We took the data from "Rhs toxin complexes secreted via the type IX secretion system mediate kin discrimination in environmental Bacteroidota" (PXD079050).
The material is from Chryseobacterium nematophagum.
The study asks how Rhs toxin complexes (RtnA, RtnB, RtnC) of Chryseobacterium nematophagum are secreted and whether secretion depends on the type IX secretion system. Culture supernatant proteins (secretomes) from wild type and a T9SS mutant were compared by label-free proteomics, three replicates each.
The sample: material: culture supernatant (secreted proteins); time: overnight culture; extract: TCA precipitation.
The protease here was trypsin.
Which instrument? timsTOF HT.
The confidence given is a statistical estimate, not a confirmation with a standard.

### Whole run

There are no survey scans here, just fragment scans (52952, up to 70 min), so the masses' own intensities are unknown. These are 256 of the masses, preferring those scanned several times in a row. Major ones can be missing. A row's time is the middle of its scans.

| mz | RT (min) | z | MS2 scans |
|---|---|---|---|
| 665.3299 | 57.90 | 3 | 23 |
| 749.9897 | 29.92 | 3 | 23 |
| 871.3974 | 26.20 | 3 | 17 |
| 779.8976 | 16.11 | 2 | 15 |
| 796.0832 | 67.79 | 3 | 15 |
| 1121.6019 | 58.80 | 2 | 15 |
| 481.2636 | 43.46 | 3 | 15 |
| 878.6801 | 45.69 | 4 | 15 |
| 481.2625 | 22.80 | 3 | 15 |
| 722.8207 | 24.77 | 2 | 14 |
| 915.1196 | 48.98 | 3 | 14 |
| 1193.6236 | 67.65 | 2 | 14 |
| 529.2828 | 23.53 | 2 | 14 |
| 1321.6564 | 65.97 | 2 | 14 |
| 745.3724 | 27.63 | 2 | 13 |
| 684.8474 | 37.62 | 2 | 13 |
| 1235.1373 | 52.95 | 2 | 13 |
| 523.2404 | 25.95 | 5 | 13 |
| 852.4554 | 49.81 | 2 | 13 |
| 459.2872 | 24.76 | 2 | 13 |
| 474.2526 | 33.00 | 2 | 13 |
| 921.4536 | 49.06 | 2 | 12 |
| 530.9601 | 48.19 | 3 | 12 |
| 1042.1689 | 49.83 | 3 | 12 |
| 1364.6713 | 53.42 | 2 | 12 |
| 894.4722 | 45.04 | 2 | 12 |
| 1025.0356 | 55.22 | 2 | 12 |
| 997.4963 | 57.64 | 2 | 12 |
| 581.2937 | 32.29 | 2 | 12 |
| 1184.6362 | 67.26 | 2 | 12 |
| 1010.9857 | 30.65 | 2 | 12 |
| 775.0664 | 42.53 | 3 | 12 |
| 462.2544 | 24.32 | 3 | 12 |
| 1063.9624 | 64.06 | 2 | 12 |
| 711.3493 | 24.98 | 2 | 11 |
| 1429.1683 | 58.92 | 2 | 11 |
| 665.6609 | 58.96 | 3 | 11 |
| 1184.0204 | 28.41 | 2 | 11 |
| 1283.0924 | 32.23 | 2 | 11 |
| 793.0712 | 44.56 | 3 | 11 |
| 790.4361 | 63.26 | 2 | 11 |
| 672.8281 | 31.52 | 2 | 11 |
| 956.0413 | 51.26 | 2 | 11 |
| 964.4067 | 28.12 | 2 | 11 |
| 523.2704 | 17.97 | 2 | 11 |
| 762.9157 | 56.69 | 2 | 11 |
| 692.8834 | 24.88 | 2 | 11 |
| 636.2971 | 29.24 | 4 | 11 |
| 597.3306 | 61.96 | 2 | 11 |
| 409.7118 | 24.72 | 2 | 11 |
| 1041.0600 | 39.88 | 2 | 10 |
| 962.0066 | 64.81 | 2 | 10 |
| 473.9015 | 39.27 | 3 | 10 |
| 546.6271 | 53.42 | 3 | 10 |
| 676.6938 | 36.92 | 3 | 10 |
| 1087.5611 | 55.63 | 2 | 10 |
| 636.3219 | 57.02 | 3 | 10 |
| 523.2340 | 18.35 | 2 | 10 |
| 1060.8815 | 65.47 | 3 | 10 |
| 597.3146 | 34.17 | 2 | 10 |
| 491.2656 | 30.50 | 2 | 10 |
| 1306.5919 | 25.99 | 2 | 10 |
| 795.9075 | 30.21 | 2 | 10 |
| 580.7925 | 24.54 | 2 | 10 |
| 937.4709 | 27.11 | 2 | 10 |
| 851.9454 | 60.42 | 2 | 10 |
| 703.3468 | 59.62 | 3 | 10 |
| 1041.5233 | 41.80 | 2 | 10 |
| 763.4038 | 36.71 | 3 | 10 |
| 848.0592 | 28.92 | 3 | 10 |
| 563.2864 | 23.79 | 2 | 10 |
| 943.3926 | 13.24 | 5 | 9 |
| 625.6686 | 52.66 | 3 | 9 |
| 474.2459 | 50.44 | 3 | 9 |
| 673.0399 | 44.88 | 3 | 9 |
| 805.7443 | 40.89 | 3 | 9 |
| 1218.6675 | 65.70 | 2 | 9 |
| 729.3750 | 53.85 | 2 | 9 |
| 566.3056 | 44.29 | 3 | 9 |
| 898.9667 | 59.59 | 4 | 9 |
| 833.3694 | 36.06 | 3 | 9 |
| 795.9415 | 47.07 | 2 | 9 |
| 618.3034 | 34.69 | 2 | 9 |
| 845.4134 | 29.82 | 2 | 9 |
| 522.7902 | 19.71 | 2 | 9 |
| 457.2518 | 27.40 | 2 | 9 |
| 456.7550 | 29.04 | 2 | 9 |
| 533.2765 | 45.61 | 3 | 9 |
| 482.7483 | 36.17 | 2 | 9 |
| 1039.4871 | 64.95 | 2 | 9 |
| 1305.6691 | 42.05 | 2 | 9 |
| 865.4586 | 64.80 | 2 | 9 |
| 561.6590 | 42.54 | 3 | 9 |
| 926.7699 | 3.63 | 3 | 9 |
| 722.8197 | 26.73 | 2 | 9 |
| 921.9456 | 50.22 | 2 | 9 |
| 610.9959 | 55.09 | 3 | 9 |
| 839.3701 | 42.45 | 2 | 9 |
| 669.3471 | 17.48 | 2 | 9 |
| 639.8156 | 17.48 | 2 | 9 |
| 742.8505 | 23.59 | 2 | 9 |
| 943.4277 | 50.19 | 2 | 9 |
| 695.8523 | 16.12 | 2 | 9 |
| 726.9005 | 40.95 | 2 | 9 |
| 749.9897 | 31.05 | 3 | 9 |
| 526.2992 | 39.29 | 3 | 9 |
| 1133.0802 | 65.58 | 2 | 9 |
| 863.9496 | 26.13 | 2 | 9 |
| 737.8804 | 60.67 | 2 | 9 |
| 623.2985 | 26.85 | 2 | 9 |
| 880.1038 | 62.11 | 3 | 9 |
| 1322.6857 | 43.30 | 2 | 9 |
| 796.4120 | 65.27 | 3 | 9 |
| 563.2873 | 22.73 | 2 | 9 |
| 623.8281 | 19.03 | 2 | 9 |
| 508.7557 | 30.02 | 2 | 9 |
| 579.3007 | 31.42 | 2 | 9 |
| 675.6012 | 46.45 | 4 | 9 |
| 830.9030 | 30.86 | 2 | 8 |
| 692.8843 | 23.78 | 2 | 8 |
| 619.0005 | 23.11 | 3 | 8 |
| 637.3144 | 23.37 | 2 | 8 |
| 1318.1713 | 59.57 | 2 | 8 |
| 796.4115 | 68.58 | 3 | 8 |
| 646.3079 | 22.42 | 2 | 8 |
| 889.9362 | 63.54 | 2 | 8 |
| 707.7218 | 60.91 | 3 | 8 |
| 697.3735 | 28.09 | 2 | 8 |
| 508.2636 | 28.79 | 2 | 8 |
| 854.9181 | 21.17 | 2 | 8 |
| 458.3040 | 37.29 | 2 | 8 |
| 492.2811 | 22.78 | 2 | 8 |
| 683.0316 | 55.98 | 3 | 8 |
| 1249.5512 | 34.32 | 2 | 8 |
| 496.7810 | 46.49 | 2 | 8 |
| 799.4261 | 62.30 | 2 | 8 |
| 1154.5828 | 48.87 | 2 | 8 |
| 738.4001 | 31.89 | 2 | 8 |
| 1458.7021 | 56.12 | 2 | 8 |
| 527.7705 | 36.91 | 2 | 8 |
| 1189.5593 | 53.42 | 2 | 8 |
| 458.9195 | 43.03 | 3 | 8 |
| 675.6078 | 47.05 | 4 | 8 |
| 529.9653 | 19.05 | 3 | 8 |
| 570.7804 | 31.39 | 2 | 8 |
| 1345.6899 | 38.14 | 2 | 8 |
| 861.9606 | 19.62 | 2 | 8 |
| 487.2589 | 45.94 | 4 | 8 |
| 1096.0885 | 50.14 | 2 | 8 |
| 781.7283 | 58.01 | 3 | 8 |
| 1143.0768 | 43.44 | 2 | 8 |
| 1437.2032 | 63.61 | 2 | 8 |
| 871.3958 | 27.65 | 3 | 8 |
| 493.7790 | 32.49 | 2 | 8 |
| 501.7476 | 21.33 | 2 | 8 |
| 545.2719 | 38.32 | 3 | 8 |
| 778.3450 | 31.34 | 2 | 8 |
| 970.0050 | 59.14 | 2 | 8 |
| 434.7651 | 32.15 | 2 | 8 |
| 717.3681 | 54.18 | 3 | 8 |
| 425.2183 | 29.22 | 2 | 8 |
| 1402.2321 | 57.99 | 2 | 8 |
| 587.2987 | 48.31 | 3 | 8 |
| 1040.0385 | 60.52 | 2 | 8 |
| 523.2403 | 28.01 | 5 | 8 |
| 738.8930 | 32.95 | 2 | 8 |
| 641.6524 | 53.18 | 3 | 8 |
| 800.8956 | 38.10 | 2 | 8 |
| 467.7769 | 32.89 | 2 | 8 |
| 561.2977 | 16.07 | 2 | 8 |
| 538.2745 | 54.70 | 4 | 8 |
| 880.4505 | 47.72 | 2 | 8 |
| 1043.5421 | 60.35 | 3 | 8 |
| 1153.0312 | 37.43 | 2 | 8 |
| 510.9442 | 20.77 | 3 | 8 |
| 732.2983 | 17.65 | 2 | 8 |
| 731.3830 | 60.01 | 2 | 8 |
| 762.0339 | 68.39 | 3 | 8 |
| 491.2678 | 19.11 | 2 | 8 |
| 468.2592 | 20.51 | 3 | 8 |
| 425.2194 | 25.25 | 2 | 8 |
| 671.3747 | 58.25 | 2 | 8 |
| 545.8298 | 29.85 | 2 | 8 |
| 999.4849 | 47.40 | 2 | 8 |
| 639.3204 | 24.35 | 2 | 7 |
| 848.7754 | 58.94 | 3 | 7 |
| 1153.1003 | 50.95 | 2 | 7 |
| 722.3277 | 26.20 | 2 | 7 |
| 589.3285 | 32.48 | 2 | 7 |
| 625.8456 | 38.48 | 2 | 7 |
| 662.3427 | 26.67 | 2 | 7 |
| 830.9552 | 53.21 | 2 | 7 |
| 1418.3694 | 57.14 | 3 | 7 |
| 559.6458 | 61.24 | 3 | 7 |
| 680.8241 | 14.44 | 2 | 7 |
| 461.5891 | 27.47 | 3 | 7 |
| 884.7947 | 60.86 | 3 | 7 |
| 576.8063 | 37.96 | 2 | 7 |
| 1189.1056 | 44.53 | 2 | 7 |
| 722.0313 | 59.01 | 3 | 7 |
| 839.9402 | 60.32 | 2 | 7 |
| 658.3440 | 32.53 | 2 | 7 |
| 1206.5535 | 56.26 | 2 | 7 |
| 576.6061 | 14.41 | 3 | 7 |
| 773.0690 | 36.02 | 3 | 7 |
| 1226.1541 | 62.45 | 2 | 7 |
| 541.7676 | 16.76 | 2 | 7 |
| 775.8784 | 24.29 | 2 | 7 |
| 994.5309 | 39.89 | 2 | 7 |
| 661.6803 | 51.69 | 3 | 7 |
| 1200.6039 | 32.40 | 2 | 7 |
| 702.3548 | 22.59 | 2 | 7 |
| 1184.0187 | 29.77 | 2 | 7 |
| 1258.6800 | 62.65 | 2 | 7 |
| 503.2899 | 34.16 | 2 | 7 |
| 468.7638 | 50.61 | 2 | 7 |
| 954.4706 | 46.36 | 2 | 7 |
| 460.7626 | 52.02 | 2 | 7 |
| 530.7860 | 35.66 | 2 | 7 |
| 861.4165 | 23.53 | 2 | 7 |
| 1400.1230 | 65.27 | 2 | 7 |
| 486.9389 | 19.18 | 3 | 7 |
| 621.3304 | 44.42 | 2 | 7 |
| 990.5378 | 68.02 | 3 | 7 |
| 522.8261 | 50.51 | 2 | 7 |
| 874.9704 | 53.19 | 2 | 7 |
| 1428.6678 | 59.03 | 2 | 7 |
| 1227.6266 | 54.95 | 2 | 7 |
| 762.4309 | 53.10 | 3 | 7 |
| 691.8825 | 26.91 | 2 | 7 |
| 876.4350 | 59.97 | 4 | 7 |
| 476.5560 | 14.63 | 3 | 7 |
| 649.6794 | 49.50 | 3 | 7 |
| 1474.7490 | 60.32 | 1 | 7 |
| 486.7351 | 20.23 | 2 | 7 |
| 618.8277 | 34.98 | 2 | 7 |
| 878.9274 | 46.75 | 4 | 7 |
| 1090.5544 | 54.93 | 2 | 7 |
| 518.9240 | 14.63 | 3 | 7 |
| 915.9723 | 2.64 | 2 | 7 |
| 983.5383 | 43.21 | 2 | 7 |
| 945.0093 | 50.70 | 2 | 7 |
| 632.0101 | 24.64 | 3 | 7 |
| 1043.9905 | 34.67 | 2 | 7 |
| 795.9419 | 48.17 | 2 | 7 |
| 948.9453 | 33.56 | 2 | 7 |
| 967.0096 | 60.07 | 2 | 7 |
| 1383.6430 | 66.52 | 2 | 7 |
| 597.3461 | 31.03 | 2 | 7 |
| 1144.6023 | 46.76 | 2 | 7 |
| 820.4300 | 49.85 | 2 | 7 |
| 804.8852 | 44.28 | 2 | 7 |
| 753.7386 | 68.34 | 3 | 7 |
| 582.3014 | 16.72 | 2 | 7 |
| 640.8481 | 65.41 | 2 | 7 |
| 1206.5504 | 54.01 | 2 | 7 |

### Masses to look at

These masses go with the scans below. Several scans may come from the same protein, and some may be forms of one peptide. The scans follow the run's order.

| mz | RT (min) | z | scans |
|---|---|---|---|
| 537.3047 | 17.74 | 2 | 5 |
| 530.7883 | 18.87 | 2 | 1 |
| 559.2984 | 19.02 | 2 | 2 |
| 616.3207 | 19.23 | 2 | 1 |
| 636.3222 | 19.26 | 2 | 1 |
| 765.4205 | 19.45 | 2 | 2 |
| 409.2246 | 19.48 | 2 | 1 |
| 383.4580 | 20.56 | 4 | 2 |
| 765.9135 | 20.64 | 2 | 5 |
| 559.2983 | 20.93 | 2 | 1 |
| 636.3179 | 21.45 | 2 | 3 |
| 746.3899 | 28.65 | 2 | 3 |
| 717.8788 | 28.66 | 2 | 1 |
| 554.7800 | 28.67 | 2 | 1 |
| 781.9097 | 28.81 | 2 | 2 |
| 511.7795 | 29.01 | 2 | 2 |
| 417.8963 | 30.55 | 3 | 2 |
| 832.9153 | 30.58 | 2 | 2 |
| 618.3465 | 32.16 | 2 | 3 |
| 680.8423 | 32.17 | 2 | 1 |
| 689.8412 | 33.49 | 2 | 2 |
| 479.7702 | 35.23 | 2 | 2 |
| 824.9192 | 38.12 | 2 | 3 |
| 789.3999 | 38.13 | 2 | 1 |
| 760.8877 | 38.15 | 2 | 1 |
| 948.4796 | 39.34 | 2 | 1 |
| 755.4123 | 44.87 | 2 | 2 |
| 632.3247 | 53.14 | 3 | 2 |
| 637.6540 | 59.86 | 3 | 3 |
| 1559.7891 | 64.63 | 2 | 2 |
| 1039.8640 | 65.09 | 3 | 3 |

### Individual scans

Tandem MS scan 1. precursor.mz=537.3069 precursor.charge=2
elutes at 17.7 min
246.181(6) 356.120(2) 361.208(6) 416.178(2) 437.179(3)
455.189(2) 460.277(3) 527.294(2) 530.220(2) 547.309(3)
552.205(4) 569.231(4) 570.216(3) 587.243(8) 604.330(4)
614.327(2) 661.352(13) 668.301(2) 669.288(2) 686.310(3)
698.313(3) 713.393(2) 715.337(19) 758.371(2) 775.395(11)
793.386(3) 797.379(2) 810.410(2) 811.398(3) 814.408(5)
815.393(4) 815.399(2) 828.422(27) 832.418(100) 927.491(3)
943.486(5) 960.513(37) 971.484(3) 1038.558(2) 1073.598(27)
Assigned peaks: y2 +VK (246.181) | y3 +D (361.208) | y4 +V (460.277) | y5 +S (547.309) | y6 +G (604.330) | y7 +G (661.352) | y8 +N (775.395) | y9 +G (832.418) | y10 +K (960.513) | b6 (527.294) | b7 +S (614.327) | b8 +V (713.393) | b9 +D (828.422) | b10 +V (927.491) | y8-NH3 (758.371) | y9-H2O (814.408) | y9-NH3 (815.393) | y10-NH3 (943.486) | b9-H2O (810.410) | b9-NH3 (811.398) | precursor (1073.598)
Best candidate: LKGNGGSVDVK (99%)

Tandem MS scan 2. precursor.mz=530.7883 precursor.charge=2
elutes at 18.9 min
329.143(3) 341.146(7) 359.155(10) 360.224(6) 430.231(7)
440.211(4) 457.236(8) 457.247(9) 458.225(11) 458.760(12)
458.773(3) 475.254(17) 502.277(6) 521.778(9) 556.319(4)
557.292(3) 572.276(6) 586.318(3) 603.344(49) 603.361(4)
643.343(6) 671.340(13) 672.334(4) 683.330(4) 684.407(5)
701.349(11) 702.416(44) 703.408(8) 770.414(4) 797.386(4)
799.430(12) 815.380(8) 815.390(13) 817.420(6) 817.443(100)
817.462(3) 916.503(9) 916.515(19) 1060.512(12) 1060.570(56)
Assigned peaks: y3 +NVK (360.224) | y4 +D (475.254) | y5 +K (603.344) | y6 +V (702.416) | y7 +D (817.443) | y8 +V (916.515) | y8^2 (458.760) | y9^2 +S (502.277) | b4 (359.155) | b5 +V (458.225) | b6 +K (586.318) | b7 +D (701.349) | b8 +N (815.390) | y4-H2O (457.236) | y6-H2O (684.407) | y7-H2O (799.430) | b4-H2O (341.146) | b5-H2O (440.211) | b7-H2O (683.330) | b8-H2O (797.386) | a5 (430.231) | precursor-H2O^2 (521.778) | precursor (1060.570) | int DNV (329.143)
Best candidate: GSVDVKDNVK (99%)

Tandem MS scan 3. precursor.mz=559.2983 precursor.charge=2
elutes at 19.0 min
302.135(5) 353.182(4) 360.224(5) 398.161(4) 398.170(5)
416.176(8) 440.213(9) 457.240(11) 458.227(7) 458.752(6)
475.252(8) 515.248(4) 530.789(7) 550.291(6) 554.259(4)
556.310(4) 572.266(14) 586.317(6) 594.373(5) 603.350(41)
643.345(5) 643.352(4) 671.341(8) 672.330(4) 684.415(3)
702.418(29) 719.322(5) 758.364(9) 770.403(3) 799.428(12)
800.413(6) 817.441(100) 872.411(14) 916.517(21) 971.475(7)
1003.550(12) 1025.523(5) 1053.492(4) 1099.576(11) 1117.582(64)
Compared with scan 2, the neutral mass is about 57.02 Da heavier. The peaks in common include scan 2's y3, y4, y5, y6, y7, y8 and y8^2. Shifted by that mass: scan 2's b4 to 416.176 (b5 here), b5 to 515.248 (b6 here), b6 to 643.345 (b7 here), b7 to 758.364 (b8 here), b8 to 872.411 (b9 here).
Assigned peaks: y3 +NVK (360.224) | y4 +D (475.252) | y5 +K (603.350) | y6 +V (702.418) | y7 +D (817.441) | y8 +V (916.517) | y8^2 (458.752) | y9 +S (1003.550) | y10^2 +G (530.789) | b5 (416.176) | b6 +V (515.248) | b7 +K (643.345) | b8 +D (758.364) | b9 +N (872.411) | b10 +V (971.475) | y4-H2O (457.240) | y4-NH3 (458.227) | y5-NH3 (586.317) | y6-H2O (684.415) | y7-H2O (799.428) | y7-NH3 (800.413) | b5-H2O (398.170) | precursor-H2O^2 (550.291) | precursor (1117.582) | int SVD (302.135)
Best candidate: GGSVDVKDNVK (99%)

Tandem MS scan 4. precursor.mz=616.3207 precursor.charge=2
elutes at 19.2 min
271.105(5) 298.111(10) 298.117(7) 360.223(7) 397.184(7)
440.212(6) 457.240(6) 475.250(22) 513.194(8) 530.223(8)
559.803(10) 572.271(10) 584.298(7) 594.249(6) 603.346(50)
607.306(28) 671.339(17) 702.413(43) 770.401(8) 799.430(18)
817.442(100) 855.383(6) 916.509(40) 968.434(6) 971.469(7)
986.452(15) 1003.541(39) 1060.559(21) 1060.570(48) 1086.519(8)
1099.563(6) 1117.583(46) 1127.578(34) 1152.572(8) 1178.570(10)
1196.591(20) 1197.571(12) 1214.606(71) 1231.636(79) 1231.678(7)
Against scan 3, the neutral mass is about 114.04 Da heavier. Shared peaks include that scan's y3, y4, y5, y6, y7, y8 and y9. Moved by the same mass: scan 3's b5 to 530.223 (b6 here), b9 to 986.452 (b10 here).
Assigned peaks: y3 +NVK (360.223) | y4 +D (475.250) | y5 +K (603.346) | y6 +V (702.413) | y7 +D (817.442) | y8 +V (916.509) | y9 +S (1003.541) | y10 +G (1060.559) | y11 +G (1117.583) | b6 (530.223) | b10 (986.452) | y4-H2O (457.240) | y7-H2O (799.430) | y11-H2O (1099.563) | b4-H2O (298.117) | b5-H2O (397.184) | b6-NH3 (513.194) | b9-NH3 (855.383) | b10-H2O (968.434) | precursor-H2O^2 (607.306)
Best candidate: NGGSVDVKDNVK (99%)

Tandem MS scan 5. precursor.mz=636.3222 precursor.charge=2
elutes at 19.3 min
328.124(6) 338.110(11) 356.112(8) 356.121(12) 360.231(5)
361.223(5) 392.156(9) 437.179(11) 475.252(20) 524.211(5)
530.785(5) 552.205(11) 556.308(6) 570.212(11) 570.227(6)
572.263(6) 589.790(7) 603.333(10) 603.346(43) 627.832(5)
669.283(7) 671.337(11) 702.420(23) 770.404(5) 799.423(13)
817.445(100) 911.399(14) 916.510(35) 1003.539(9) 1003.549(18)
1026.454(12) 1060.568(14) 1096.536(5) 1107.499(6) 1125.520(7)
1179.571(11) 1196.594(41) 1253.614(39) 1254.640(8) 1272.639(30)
Compared with scan 4, this peptide measures about 40.00 Da heavier. The peaks in common include scan 4's y3, y4, y5, y6, y7, y8, y9 and y10. Moved by the same mass: that scan's b6 to 570.212 (b7 here), b10 to 1026.454 (b11 here).
Assigned peaks: y3 +NVK (360.231) | y4 +D (475.252) | y5 +K (603.346) | y6 +V (702.420) | y7 +D (817.445) | y8 +V (916.510) | y9 +S (1003.539) | y10 +G (1060.568) | y10^2 (530.785) | b5 (356.121) | b7 +VD (570.212) | b8 +V (669.283) | b11 +KDN (1026.454) | b12 +V (1125.520) | y7-H2O (799.423) | y12-H2O (1196.594) | b5-H2O (338.110) | b6-H2O (437.179) | b7-H2O (552.205) | b12-H2O (1107.499) | a5 (328.124)
Best candidate: GN[-17.0265]GGSVDVKDNVK (70%); else something unlisted (30%)

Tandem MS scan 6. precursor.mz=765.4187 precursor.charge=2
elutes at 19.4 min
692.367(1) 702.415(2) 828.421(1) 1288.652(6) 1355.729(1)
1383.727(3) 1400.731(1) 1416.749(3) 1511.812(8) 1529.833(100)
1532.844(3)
Compared with scan 3, this peptide measures about 412.24 Da heavier. Shared peaks include scan 3's y6. Moved by the same mass: scan 3's b5 to 828.421 (b9 here), b10 to 1383.727 (b14 here).
Assigned peaks: y6 (702.415) | y13 (1288.652) | y14 +K (1416.749) | b9 (828.421) | b14 (1383.727) | b14^2 (692.367) | a14 (1355.729) | precursor (1529.833)
Best candidate: LKGNGGSVDVKDNVK (90%)

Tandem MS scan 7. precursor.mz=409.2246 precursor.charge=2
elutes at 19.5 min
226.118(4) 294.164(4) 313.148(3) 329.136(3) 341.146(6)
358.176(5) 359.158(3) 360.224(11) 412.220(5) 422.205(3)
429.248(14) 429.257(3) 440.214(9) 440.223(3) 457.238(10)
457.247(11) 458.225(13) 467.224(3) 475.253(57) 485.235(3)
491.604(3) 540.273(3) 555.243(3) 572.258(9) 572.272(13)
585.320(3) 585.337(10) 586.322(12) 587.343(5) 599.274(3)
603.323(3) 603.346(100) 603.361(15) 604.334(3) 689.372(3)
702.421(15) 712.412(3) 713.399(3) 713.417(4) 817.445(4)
Compared with scan 2, this peptide measures about 243.13 Da lighter. The peaks in common include scan 2's y3, y4, y5 and y6. Moved by the same mass: scan 2's b7 to 458.225 (b4 here), b8 to 572.272 (b5 here).
Assigned peaks: y3 +NVK (360.224) | y4 +D (475.253) | y5 +K (603.346) | y6 +V (702.421) | b4 (458.225) | b5 +N (572.272) | y4-H2O (457.238) | y5-H2O (585.337) | y5-NH3 (586.322) | b4-H2O (440.214) | b5-NH3 (555.243) | precursor (817.445)
Best candidate: DVKDNVK (99%)

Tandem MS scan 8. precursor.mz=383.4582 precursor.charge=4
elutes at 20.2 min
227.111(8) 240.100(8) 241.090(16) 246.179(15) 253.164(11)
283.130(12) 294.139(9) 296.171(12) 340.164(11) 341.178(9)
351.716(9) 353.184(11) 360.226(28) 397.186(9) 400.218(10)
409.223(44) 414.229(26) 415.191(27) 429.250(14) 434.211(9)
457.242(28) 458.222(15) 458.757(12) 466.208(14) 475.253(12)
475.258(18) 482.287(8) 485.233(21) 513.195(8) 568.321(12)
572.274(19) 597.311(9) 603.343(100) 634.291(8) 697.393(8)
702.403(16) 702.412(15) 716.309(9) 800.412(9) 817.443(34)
Compared with scan 4, this peptide measures about 299.18 Da heavier. Recurring here: that scan's y3, y4, y5, y6 and y7.
Assigned peaks: y2 +VK (246.179) | y3 +N (360.226) | y4 +D (475.253) | y5 +K (603.343) | y6 +V (702.412) | y6^2 (351.716) | y7 +D (817.443) | y7^2 (409.223) | y8^2 +V (458.757) | b4 (414.229) | y4-H2O (457.242) | y4-NH3 (458.222) | y7-NH3 (800.412) | y7-H2O^2 (400.218) | b7-H2O (597.311)
Best candidate: LKGN[+0.9840]GGSVDVKDNVK (90%)

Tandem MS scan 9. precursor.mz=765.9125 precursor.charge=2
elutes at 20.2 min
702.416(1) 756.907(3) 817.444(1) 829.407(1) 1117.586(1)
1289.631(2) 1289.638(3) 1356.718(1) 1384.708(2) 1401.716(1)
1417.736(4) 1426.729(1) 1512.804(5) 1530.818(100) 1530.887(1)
Against scan 6, this peptide measures about 0.99 Da heavier. Recurring here: that scan's y6. Moved by the same mass: scan 6's b9 to 829.407, b14 to 1384.708, y13 to 1289.631, y14 to 1417.736.
Assigned peaks: y6 (702.416) | y7 +D (817.444) | y11 (1117.586) | y13 +GN[+0.9840] (1289.631) | y14 +K (1417.736) | b9 (829.407) | b14 (1384.708) | a14 (1356.718) | precursor-H2O^2 (756.907) | precursor (1530.818)
Best candidate: LKGN[+0.9840]GGSVDVKDNVK (85%); else something unlisted (15%)

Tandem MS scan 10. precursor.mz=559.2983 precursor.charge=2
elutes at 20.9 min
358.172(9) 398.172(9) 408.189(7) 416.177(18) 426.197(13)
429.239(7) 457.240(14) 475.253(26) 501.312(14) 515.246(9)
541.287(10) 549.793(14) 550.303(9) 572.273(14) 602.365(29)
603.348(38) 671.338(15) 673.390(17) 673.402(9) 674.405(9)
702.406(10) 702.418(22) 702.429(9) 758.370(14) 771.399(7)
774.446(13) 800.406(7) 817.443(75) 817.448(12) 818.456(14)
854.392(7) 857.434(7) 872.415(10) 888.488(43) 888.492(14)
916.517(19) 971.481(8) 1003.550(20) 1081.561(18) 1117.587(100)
The same precursor as scan 3, but 2 min later. The peaks in common include scan 3's b9, b10, y4, y5, y6, y7, y8 and y9.
Assigned peaks: y4 (475.253) | y5 +K (603.348) | y6 +V (702.418) | y7 +D (817.443) | y8 +V (916.517) | y9 +S (1003.550) | b5 (416.177) | b6 +V (515.246) | b8 +KD (758.370) | b9 +N (872.415) | b10 +V (971.481) | y4-H2O (457.240) | b5-H2O (398.172) | precursor (1117.587) | int KDN (358.172)
Best candidate: GGSVDVKDNVK (99%)

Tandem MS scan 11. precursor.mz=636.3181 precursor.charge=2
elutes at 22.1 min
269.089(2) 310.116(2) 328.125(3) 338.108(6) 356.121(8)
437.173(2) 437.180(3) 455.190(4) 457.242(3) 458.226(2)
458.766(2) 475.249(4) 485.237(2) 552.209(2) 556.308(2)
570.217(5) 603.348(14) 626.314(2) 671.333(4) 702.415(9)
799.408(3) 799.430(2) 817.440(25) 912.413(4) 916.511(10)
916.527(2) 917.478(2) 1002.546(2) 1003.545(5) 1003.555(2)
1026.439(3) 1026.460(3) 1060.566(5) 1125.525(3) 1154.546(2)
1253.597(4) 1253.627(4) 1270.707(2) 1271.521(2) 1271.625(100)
Relative to scan 4, the neutral mass is about 39.99 Da heavier. The peaks in common include scan 4's y4, y5, y6, y7, y8, y9 and y10. Moved by the same mass: scan 4's b6 to 570.217 (b7 here).
Assigned peaks: y4 (475.249) | y5 +K (603.348) | y6 +V (702.415) | y7 +D (817.440) | y8 +V (916.511) | y9 +S (1003.545) | y10 +G (1060.566) | b4 (269.089) | b5 +S (356.121) | b6 +V (455.190) | b7 +D (570.217) | b10 +VKD (912.413) | b12 +NV (1125.525) | y4-H2O (457.242) | y4-NH3 (458.226) | y7-H2O (799.430) | b5-H2O (338.108) | b6-H2O (437.180) | b7-H2O (552.209) | a5 (328.125) | precursor (1271.625)
Best candidate: GN[-17.0265]GGSVDVKDNVK (70%); else something unlisted (30%)

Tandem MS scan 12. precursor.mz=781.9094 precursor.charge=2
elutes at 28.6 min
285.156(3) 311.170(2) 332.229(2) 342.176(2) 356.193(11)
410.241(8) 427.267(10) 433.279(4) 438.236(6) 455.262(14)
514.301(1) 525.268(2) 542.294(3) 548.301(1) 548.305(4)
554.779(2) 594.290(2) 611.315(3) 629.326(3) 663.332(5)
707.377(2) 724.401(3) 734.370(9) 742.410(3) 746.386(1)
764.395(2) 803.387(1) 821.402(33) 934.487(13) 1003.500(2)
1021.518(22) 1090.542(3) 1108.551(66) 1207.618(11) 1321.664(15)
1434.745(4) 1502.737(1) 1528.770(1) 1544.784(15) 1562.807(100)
Assigned peaks: y3 +KGK (332.229) | y4 +T (433.279) | y5 +D (548.305) | y6 +D (663.332) | y7 +A (734.370) | y8 +S (821.402) | y9 +I (934.487) | y10 +S (1021.518) | y11 +S (1108.551) | y11^2 (554.779) | y12 +V (1207.618) | y13 +N (1321.664) | y14 +L (1434.745) | y15^2 +G (746.386) | b4 (356.193) | b5 +V (455.262) | b6 +S (542.294) | b7 +S (629.326) | b8 +I (742.410) | y8-H2O (803.387) | y10-H2O (1003.500) | y11-H2O (1090.542) | b5-NH3 (438.236) | b6-NH3 (525.268) | b7-H2O (611.315) | b8-H2O (724.401) | a5 (427.267) | a6 (514.301) | precursor (1562.807) | int GLN (285.156)
Best candidate: AGLNVSSISADDTKGK (99%)

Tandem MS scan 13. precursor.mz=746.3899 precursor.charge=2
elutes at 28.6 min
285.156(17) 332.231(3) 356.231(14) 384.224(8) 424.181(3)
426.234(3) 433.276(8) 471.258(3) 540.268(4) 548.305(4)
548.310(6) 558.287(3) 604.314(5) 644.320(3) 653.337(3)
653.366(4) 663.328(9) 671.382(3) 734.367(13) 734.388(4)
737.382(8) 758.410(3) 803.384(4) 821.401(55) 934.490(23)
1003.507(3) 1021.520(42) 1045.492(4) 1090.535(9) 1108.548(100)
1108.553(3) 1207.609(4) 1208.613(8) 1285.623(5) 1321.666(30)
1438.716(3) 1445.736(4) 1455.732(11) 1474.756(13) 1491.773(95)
Against scan 12, the neutral mass is about 71.04 Da lighter. Recurring here: that scan's y6, y7, y8, y9, y10, y11, y12 and y13. Moved by the same mass: that scan's b4 to 285.156 (b3 here), b5 to 384.224 (b4 here), b6 to 471.258 (b5 here), b7 to 558.287 (b6 here), b8 to 671.382 (b7 here).
Assigned peaks: y3 +KGK (332.231) | y4 +T (433.276) | y5 +D (548.305) | y6 +D (663.328) | y7 +A (734.367) | y8 +S (821.401) | y9 +I (934.490) | y10 +S (1021.520) | y11 +S (1108.548) | y12 +V (1207.609) | y12^2 (604.314) | y13 +N (1321.666) | b3 +GLN (285.156) | b4 +V (384.224) | b5 +S (471.258) | b6 +S (558.287) | b7 +I (671.382) | b8 +S (758.410) | y8-H2O (803.384) | y10-H2O (1003.507) | y11-H2O (1090.535) | b6-H2O (540.268) | b7-H2O (653.366) | a4 (356.231) | precursor-H2O^2 (737.382) | precursor (1491.773)
Best candidate: GLNVSSISADDTKGK (99%)

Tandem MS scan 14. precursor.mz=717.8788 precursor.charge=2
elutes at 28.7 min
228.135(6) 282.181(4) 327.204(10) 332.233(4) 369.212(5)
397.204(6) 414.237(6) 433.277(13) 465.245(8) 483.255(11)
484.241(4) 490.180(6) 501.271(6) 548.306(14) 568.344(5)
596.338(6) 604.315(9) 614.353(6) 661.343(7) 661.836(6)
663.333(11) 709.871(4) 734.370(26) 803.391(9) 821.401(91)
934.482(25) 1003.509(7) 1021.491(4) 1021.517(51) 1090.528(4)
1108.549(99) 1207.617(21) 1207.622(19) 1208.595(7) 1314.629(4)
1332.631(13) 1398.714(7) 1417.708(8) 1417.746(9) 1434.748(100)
Relative to scan 13, the neutral mass is about 57.02 Da lighter. Recurring here: that scan's y6, y7, y8, y9, y10, y11, y12 and y12^2. Shifted by that mass: that scan's b3 to 228.135 (b2 here), b4 to 327.204 (b3 here), b5 to 414.237 (b4 here), b6 to 501.271 (b5 here), b7 to 614.353 (b6 here).
Assigned peaks: y3 +KGK (332.233) | y4 +T (433.277) | y5 +D (548.306) | y6 +D (663.333) | y7 +A (734.370) | y8 +S (821.401) | y9 +I (934.482) | y10 +S (1021.517) | y11 +S (1108.549) | y12 +V (1207.617) | y12^2 (604.315) | y13^2 +N (661.343) | b2 +LN (228.135) | b3 +V (327.204) | b4 +S (414.237) | b5 +S (501.271) | b6 +I (614.353) | y8-H2O (803.391) | y10-H2O (1003.509) | y11-H2O (1090.528) | b4-NH3 (397.204) | b5-H2O (483.255) | b5-NH3 (484.241) | b6-H2O (596.338) | precursor (1434.748)
Best candidate: LNVSSISADDTKGK (99%)

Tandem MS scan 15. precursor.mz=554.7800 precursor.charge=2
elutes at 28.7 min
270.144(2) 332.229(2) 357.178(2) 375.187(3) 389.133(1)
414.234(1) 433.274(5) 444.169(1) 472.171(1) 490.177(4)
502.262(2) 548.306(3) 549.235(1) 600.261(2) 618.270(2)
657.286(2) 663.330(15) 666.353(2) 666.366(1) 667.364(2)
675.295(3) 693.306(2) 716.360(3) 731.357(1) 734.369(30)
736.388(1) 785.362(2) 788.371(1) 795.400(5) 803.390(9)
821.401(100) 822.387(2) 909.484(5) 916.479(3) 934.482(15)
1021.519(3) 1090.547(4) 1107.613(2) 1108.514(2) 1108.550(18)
Compared with scan 14, this peptide measures about 326.20 Da lighter. Shared peaks include that scan's y3, y4, y5, y6, y7, y8, y9 and y10.
Assigned peaks: y3 +KGK (332.229) | y4 +T (433.274) | y5 +D (548.306) | y6 +D (663.330) | y7 +A (734.369) | y8 +S (821.401) | y9 +I (934.482) | y10 +S (1021.519) | b4 (375.187) | y7-H2O (716.360) | y8-H2O (803.390) | y9-H2O (916.479) | y10-H2O^2 (502.262) | b3-H2O (270.144) | b4-H2O (357.178) | precursor (1108.550) | int SADD (389.133)
Best candidate: SSISADDTKGK (99%)

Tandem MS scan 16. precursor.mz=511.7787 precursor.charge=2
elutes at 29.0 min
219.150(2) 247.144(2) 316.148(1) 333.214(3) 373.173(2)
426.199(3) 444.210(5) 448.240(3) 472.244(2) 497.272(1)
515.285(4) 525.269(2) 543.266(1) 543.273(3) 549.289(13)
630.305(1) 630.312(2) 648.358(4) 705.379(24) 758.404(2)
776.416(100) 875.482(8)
Assigned peaks: y3 +VSK (333.214) | y4 +D (448.240) | y5 +T (549.289) | y6 +V (648.358) | y7 +G (705.379) | y8 +A (776.416) | y9 +V (875.482) | b2 +FV (247.144) | y8-H2O (758.404) | a2 (219.150) | int VTD (316.148) | int GVTD (373.173)
Best candidate: FVAGVTDVSK (99%)

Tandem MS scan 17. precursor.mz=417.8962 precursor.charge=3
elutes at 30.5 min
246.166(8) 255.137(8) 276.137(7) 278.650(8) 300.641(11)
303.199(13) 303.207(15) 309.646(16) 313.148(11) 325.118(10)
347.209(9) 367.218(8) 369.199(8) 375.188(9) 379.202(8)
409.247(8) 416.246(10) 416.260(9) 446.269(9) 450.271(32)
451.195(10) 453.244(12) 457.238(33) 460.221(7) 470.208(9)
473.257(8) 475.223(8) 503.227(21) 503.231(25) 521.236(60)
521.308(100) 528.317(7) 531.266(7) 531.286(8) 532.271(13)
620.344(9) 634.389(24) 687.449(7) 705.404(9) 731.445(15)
Assigned peaks: y3 +GVK (303.199) | y4 +F (450.271) | y5 +A (521.308) | y6 +I (634.389) | y7 +P (731.445) | b2 +M[+15.9949]K (276.137) | b5 +SAS (521.236) | b6^2 +P (309.646) | b5-CH4SO (457.238) | b5-H2O (503.227) | b6-H2O^2 (300.641)
Best candidate: M[+15.9949]KSASPIAFGVK (99%)

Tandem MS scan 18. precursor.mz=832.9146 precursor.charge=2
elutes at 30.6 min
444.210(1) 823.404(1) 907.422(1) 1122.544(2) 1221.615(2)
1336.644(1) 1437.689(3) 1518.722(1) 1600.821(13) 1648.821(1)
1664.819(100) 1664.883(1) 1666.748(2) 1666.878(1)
Assigned peaks: y8 (907.422) | y10 +SK (1122.544) | y11 +V (1221.615) | y12 +D (1336.644) | y13 +T (1437.689) | b5 (444.210) | b15 (1518.722) | precursor (1664.819)
Best candidate: AGVTDVSKEM[+15.9949]GGIQEK (90%)

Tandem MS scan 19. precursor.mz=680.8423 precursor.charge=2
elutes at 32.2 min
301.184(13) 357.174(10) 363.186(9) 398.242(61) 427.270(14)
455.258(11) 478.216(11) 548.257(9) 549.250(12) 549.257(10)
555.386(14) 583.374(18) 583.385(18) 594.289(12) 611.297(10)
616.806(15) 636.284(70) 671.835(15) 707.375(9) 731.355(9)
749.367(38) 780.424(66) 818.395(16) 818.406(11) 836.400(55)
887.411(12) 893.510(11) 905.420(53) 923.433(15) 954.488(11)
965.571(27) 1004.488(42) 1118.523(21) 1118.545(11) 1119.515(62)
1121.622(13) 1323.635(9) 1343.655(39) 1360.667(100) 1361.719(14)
Assigned peaks: y3 +DTK (363.186) | y4 +D (478.216) | y5 +A (549.250) | y6 +S (636.284) | y7 +I (749.367) | y8 +S (836.400) | y9 +S (923.433) | y11 +N[-17.0265]V (1119.515) | y12^2 +L (616.806) | y7-H2O (731.355) | y8-H2O (818.395) | y9-H2O (905.420) | y10-H2O (1004.488) | b7-H2O (594.289) | b8-H2O (707.375) | precursor-H2O^2 (671.835) | precursor (1360.667)
Best candidate: AGLN[-17.0265]VSSISADDTK (75%); else something unlisted (25%)

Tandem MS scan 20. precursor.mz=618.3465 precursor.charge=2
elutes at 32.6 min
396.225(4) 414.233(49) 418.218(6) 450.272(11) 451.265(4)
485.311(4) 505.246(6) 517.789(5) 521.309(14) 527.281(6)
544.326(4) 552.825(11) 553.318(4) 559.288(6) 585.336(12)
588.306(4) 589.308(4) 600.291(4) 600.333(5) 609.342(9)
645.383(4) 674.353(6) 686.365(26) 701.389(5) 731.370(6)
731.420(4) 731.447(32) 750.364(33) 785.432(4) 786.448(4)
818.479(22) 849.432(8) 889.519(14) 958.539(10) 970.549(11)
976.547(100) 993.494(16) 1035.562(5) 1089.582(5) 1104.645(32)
Against scan 17, this peptide measures about 15.99 Da lighter. Shared peaks include scan 17's y4, y5 and y7. Shifted by that mass: that scan's b5 to 505.246.
Assigned peaks: y4 (450.272) | y5 +A (521.309) | y7 +PI (731.447) | y8 +S (818.479) | y9 +A (889.519) | y10 +S (976.547) | y11 +K (1104.645) | y11^2 (552.825) | b4 (418.218) | b5 +S (505.246) | b11 (1089.582) | y10-H2O (958.539) | precursor-H2O^2 (609.342)
Best candidate: MKSASPIAFGVK (99%)

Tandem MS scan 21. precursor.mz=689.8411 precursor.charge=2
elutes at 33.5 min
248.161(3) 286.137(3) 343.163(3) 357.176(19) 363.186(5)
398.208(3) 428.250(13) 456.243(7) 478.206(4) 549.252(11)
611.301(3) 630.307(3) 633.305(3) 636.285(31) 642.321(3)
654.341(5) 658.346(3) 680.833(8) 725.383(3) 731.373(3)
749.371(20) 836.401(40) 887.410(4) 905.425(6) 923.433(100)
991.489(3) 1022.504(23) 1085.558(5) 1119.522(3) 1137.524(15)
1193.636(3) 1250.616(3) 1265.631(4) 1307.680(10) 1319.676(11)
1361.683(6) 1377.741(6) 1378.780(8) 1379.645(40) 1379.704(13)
Assigned peaks: y2 +TK (248.161) | y3 +D (363.186) | y4 +D (478.206) | y5 +A (549.252) | y6 +S (636.285) | y7 +I (749.371) | y8 +S (836.401) | y9 +S (923.433) | y10 +V (1022.504) | y11 +N[+0.9840] (1137.524) | y12 +L (1250.616) | b4 (357.176) | b5 +V (456.243) | b7 +SS (630.307) | y9-H2O (905.425) | y11-H2O (1119.522) | b8-H2O (725.383) | a5 (428.250) | precursor-H2O^2 (680.833)
Best candidate: AGLN[+0.9840]VSSISADDTK (99%)

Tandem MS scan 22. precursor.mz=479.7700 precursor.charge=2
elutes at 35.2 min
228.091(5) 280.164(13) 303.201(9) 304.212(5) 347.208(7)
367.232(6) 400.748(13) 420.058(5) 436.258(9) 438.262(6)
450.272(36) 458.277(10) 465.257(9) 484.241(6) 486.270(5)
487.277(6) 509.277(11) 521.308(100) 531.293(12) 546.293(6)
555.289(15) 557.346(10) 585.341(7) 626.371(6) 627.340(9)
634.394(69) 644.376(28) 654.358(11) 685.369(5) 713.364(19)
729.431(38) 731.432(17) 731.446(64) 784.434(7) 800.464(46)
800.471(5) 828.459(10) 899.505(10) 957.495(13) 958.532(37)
Against scan 20, this peptide measures about 277.15 Da lighter. Recurring here: that scan's y4, y5 and y7.
Assigned peaks: y3 +GVK (303.201) | y4 +F (450.272) | y5 +A (521.308) | y6 +I (634.394) | y7 +P (731.446) | y8 +S[-18.0106] (800.464) | y9^2 +A (436.258) | b6 (509.277) | b8 +FG (713.364) | a8 (685.369) | precursor (958.532) | int S[-18.0106]PI (280.164) | int PIAFG (486.270) | int PIAFGV (585.341)
Best candidate: SAS[-18.0106]PIAFGVK (85%); else something unlisted (15%)

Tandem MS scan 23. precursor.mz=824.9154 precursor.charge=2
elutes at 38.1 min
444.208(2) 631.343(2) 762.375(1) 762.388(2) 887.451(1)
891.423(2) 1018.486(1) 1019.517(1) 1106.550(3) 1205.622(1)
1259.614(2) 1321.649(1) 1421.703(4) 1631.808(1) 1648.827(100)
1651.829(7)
Compared with scan 18, this peptide measures about 16.00 Da lighter. The peaks in common include scan 18's b5. Moved by the same mass: scan 18's y8 to 891.423, y10 to 1106.550, y11 to 1205.622, y13 to 1421.703.
Assigned peaks: y6 (631.343) | y7 +M (762.375) | y8 +E (891.423) | y9 +K (1019.517) | y10 +S (1106.550) | y11 +V (1205.622) | y13 +TD (1421.703) | b5 (444.208) | b9 (887.451) | b10 +M (1018.486) | precursor (1648.827)
Best candidate: AGVTDVSKEMGGIQEK (90%)

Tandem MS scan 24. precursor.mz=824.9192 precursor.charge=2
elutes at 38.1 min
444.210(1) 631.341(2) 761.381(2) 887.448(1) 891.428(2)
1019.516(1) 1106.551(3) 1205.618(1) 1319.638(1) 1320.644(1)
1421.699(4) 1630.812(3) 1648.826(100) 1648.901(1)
Same precursor as scan 23 and at about the same time. Recurring here: scan 23's b5, b9, y6, y8, y9, y10, y11 and y13.
Assigned peaks: y6 (631.341) | y8 +EM (891.428) | y9 +K (1019.516) | y10 +S (1106.551) | y11 +V (1205.618) | y12 +D (1320.644) | y13 +T (1421.699) | b5 (444.210) | b9 (887.448) | precursor (1648.826)
Best candidate: AGVTDVSKEMGGIQEK (90%)

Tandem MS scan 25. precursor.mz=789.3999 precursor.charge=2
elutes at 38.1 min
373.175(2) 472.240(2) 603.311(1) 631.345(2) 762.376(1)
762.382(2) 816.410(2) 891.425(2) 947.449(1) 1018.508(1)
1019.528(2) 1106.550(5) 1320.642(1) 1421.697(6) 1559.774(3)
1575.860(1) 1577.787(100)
Relative to scan 23, the neutral mass is about 71.03 Da lighter. Shared peaks include scan 23's y6, y7, y8, y9, y10 and y13. Shifted by that mass: scan 23's b5 to 373.175 (b4 here), b9 to 816.410 (b8 here), b10 to 947.449 (b9 here).
Assigned peaks: y6 (631.345) | y7 +M (762.382) | y8 +E (891.425) | y9 +K (1019.528) | y10 +S (1106.550) | y11^2 +V (603.311) | y12 +D (1320.642) | y13 +T (1421.697) | b4 (373.175) | b5 +V (472.240) | b8 +SKE (816.410) | b9 +M (947.449) | precursor (1577.787)
Best candidate: GVTDVSKEMGGIQEK (99%)

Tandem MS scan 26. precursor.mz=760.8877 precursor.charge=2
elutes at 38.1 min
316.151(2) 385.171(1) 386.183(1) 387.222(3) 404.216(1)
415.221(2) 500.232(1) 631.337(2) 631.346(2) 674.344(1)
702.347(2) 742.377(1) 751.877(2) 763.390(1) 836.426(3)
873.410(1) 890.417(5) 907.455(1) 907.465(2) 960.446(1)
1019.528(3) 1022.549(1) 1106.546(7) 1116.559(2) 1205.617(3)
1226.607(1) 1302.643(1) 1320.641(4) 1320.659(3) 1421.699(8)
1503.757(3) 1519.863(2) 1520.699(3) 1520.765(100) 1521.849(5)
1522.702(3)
Relative to scan 25, the neutral mass is about 57.02 Da lighter. Recurring here: scan 25's y6, y9, y10, y12 and y13. Moved by the same mass: scan 25's b4 to 316.151 (b3 here), b5 to 415.221 (b4 here), b9 to 890.417 (b8 here).
Assigned peaks: y3 +QEK (404.216) | y6 +GGI (631.337) | y9 +KEM (1019.528) | y10 +S (1106.546) | y11 +V (1205.617) | y12 +D (1320.641) | y13 +T (1421.699) | b3 +VTD (316.151) | b4 +V (415.221) | b8 (890.417) | y12-H2O (1302.643) | y13-H2O^2 (702.347) | b8-NH3 (873.410) | a4 (387.222) | precursor-H2O^2 (751.877) | precursor (1520.765)
Best candidate: VTDVSKEMGGIQEK (99%)

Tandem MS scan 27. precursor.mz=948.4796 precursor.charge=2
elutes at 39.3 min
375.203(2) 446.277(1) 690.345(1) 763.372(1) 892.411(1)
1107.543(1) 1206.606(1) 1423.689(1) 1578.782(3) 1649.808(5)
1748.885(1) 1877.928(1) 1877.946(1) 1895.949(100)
Compared with scan 16, this peptide measures about 873.40 Da heavier. Moved by the same mass: that scan's y3 to 1206.606 (y11 here), y7 to 1578.782 (y15 here), y8 to 1649.808 (y16 here), y9 to 1748.885 (y17 here).
Assigned peaks: y7 (763.372) | y8 +E (892.411) | y10 +SK (1107.543) | y11 +V (1206.606) | y15 (1578.782) | y16 +A (1649.808) | y17 +V (1748.885) | b4 (375.203) | b7 +VTD (690.345) | precursor (1895.949)
Best candidate: FVAGVTDVSKEMGGIQ[+0.9840]EK (80%); else something unlisted (20%)

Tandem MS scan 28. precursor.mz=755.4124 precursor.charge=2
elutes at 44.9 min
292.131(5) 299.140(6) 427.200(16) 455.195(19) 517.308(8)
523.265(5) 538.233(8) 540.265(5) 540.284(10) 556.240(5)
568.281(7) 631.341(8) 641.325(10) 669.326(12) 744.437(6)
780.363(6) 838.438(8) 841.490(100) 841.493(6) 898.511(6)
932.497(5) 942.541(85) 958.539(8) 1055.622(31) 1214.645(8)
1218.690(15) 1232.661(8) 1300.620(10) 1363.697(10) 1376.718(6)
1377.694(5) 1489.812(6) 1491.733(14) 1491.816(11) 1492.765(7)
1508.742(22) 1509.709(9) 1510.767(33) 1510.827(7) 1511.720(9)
Assigned peaks: y5 (517.308) | y7 +NI (744.437) | y8 +P (841.490) | y9 +T (942.541) | y10 +I (1055.622) | y11 +Y (1218.690) | b3 +AGY (292.131) | b4 +Y (455.195) | b5 +I (568.281) | b6 +T (669.326) | a4 (427.200) | a5 (540.284)
Best candidate: AGYYITPNIGLTAR (90%)

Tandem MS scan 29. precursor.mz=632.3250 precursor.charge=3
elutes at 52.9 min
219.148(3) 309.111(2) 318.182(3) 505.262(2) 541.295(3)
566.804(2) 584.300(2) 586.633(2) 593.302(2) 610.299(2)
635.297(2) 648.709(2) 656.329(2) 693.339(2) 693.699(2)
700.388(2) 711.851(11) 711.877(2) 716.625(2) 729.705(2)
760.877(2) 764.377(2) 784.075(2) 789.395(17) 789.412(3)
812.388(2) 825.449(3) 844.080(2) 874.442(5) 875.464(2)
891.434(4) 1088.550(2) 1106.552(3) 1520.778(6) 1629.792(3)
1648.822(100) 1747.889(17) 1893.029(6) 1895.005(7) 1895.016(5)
Relative to scan 25, this peptide measures about 317.17 Da heavier. Recurring here: that scan's y8 and y10. Moved by the same mass: scan 25's b5 to 789.412 (b8 here).
Assigned peaks: y8 (891.434) | y10 +SK (1106.552) | y14 (1520.778) | y14^2 (760.877) | y15^2 +G (789.395) | y16 +A (1648.822) | y17 +V (1747.889) | y17^2 (874.442) | b3 +FVA (318.182) | b8 (789.412) | y10-H2O (1088.550) | a2 (219.148)
Best candidate: FVAGVTDVSKEMGGIQEK (90%)

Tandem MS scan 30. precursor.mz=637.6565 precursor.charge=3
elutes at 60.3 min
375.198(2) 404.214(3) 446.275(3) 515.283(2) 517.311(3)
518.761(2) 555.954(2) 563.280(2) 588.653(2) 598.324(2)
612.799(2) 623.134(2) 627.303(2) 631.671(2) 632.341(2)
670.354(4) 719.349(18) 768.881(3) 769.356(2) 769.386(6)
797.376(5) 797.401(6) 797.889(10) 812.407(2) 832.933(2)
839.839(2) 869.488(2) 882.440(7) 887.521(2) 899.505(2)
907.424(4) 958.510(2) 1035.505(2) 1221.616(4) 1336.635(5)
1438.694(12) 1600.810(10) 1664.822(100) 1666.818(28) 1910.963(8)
Against scan 29, the neutral mass is about 15.99 Da heavier. Shifted by that mass, divided by the ion's charge: that scan's y8 to 907.424, y14^2 to 768.881, y15^2 to 797.401, y16 to 1664.822, y17^2 to 882.440.
Assigned peaks: y3 +QEK (404.214) | y8 (907.424) | y9 +K (1035.505) | y11 +VS (1221.616) | y12 +D (1336.635) | y13^2 +T (719.349) | y14^2 +V (768.881) | y15^2 +G (797.401) | y16 +A (1664.822) | y17^2 +V (882.440) | b4 (375.198) | y16-CH4SO (1600.810) | precursor (1910.963) | y14^2 isotope (769.386)
Best candidate: FVAGVTDVSKEM[+15.9949]GGIQEK (99%)

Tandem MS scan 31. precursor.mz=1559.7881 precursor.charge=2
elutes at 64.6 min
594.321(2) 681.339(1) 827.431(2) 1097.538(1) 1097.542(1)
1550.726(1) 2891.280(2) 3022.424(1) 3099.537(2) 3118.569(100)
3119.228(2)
Assigned peaks: b11 (1097.542) | precursor (3118.569)
Best candidate: AGFYGGVFANIPVASSFSVQPEVLYN[+0.9840]GAGAK (30%); else AGFYGGVFANIPVASSFSVQPEVLYNGAGAK picked at isotope +1 (5%); else AGFYGGVFANIPVASSFSVQ[+0.9840]PEVLYNGAGAK (5%); else something unlisted (60%)

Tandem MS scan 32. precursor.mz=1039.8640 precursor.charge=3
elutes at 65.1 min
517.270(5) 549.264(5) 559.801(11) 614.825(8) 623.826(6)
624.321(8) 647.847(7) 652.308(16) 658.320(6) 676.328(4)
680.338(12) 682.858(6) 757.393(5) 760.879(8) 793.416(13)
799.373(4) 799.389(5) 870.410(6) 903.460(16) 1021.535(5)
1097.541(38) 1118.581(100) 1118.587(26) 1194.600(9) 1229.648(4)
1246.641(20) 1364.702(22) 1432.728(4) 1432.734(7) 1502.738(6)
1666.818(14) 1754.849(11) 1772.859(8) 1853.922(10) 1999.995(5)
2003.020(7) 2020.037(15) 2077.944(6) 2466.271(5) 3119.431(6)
Assigned peaks: y6 (517.270) | y7 +Y (680.338) | y8 +L (793.416) | y10 +EV (1021.535) | y11 +P (1118.587) | y11^2 (559.801) | y12 +Q (1246.641) | y12^2 (623.826) | y14 +SV (1432.734) | y16 +SF (1666.818) | y24 (2466.271) | b7 (652.308) | b8 +F (799.373) | b9 +A (870.410) | b11 +NI (1097.541) | b12 +P (1194.600) | b14 +VA (1364.702) | b18 (1772.859) | b20 +VQ (1999.995) | y12-H2O^2 (614.825) | y20-H2O (2003.020) | b18-H2O (1754.849) | b19-H2O (1853.922)
Best candidate: AGFYGGVFANIPVASSFSVQPEVLYNGAGAK (99%)

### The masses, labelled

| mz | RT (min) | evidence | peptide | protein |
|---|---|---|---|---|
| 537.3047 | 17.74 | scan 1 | LKGNGGSVDVK | PorT family protein (A0A3M7LBI4) |
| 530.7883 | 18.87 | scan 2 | GSVDVKDNVK | PorT family protein (A0A3M7LBI4) |
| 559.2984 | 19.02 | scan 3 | GGSVDVKDNVK | PorT family protein (A0A3M7LBI4) |
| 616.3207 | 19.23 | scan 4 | NGGSVDVKDNVK | PorT family protein (A0A3M7LBI4) |
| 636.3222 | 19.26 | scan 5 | GN[-17.0265]GGSVDVKDNVK (uncertain) | PorT family protein (A0A3M7LBI4), if the peptide is right |
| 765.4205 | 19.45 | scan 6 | LKGNGGSVDVKDNVK | PorT family protein (A0A3M7LBI4) |
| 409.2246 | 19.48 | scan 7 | DVKDNVK | PorT family protein (A0A3M7LBI4) |
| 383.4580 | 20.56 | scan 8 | LKGN[+0.9840]GGSVDVKDNVK | PorT family protein (A0A3M7LBI4) |
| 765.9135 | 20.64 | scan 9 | LKGN[+0.9840]GGSVDVKDNVK | PorT family protein (A0A3M7LBI4) |
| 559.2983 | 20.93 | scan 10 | GGSVDVKDNVK | PorT family protein (A0A3M7LBI4) |
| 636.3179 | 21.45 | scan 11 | GN[-17.0265]GGSVDVKDNVK (uncertain) | PorT family protein (A0A3M7LBI4), if the peptide is right |
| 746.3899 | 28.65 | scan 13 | GLNVSSISADDTKGK | PorT family protein (A0A3M7LBI4) |
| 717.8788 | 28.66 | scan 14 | LNVSSISADDTKGK | PorT family protein (A0A3M7LBI4) |
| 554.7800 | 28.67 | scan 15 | SSISADDTKGK | PorT family protein (A0A3M7LBI4) |
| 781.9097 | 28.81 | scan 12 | AGLNVSSISADDTKGK | PorT family protein (A0A3M7LBI4) |
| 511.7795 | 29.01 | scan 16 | FVAGVTDVSK | PorT family protein (A0A3M7LBI4) |
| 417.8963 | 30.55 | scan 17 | M[+15.9949]KSASPIAFGVK | PorT family protein (A0A3M7LBI4) |
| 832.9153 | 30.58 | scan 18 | AGVTDVSKEM[+15.9949]GGIQEK | PorT family protein (A0A3M7LBI4) |
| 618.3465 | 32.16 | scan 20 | MKSASPIAFGVK | PorT family protein (A0A3M7LBI4) |
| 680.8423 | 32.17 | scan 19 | AGLN[-17.0265]VSSISADDTK (uncertain) | PorT family protein (A0A3M7LBI4), if the peptide is right |
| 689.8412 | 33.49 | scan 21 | AGLN[+0.9840]VSSISADDTK | PorT family protein (A0A3M7LBI4) |
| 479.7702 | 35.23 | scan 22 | SAS[-18.0106]PIAFGVK | PorT family protein (A0A3M7LBI4) |
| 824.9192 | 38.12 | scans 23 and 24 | AGVTDVSKEMGGIQEK | PorT family protein (A0A3M7LBI4) |
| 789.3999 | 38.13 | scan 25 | GVTDVSKEMGGIQEK | PorT family protein (A0A3M7LBI4) |
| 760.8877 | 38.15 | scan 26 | VTDVSKEMGGIQEK | PorT family protein (A0A3M7LBI4) |
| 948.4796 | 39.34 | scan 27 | FVAGVTDVSKEMGGIQ[+0.9840]EK (uncertain) | PorT family protein (A0A3M7LBI4), if the peptide is right |
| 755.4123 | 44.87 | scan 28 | AGYYITPNIGLTAR | PorT family protein (A0A3M7LBI4) |
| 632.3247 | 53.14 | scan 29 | FVAGVTDVSKEMGGIQEK | PorT family protein (A0A3M7LBI4) |
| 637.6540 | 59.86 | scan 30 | FVAGVTDVSKEM[+15.9949]GGIQEK | PorT family protein (A0A3M7LBI4) |
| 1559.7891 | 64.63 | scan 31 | AGFYGGVFANIPVASSFSVQPEVLYN[+0.9840]GAGAK (only a guess) | PorT family protein (A0A3M7LBI4), if the peptide is right |
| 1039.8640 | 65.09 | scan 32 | AGFYGGVFANIPVASSFSVQPEVLYNGAGAK | PorT family protein (A0A3M7LBI4) |

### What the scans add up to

- Scans 1, 2, 3, 4, 6, 7, 8, 9, 10, 12, 13, 14, 15, 16, 17, 18, 20, 21, 22, 23, 24, 25, 26, 28, 29, 30 and 32: 20 peptides of PorT family protein (D1632_11095, A0A3M7LBI4). These scans cover residues 26-84, 128-142 and 152-183 of its 198 residues. Scans 5, 11, 19, 27 and 31 may belong here too.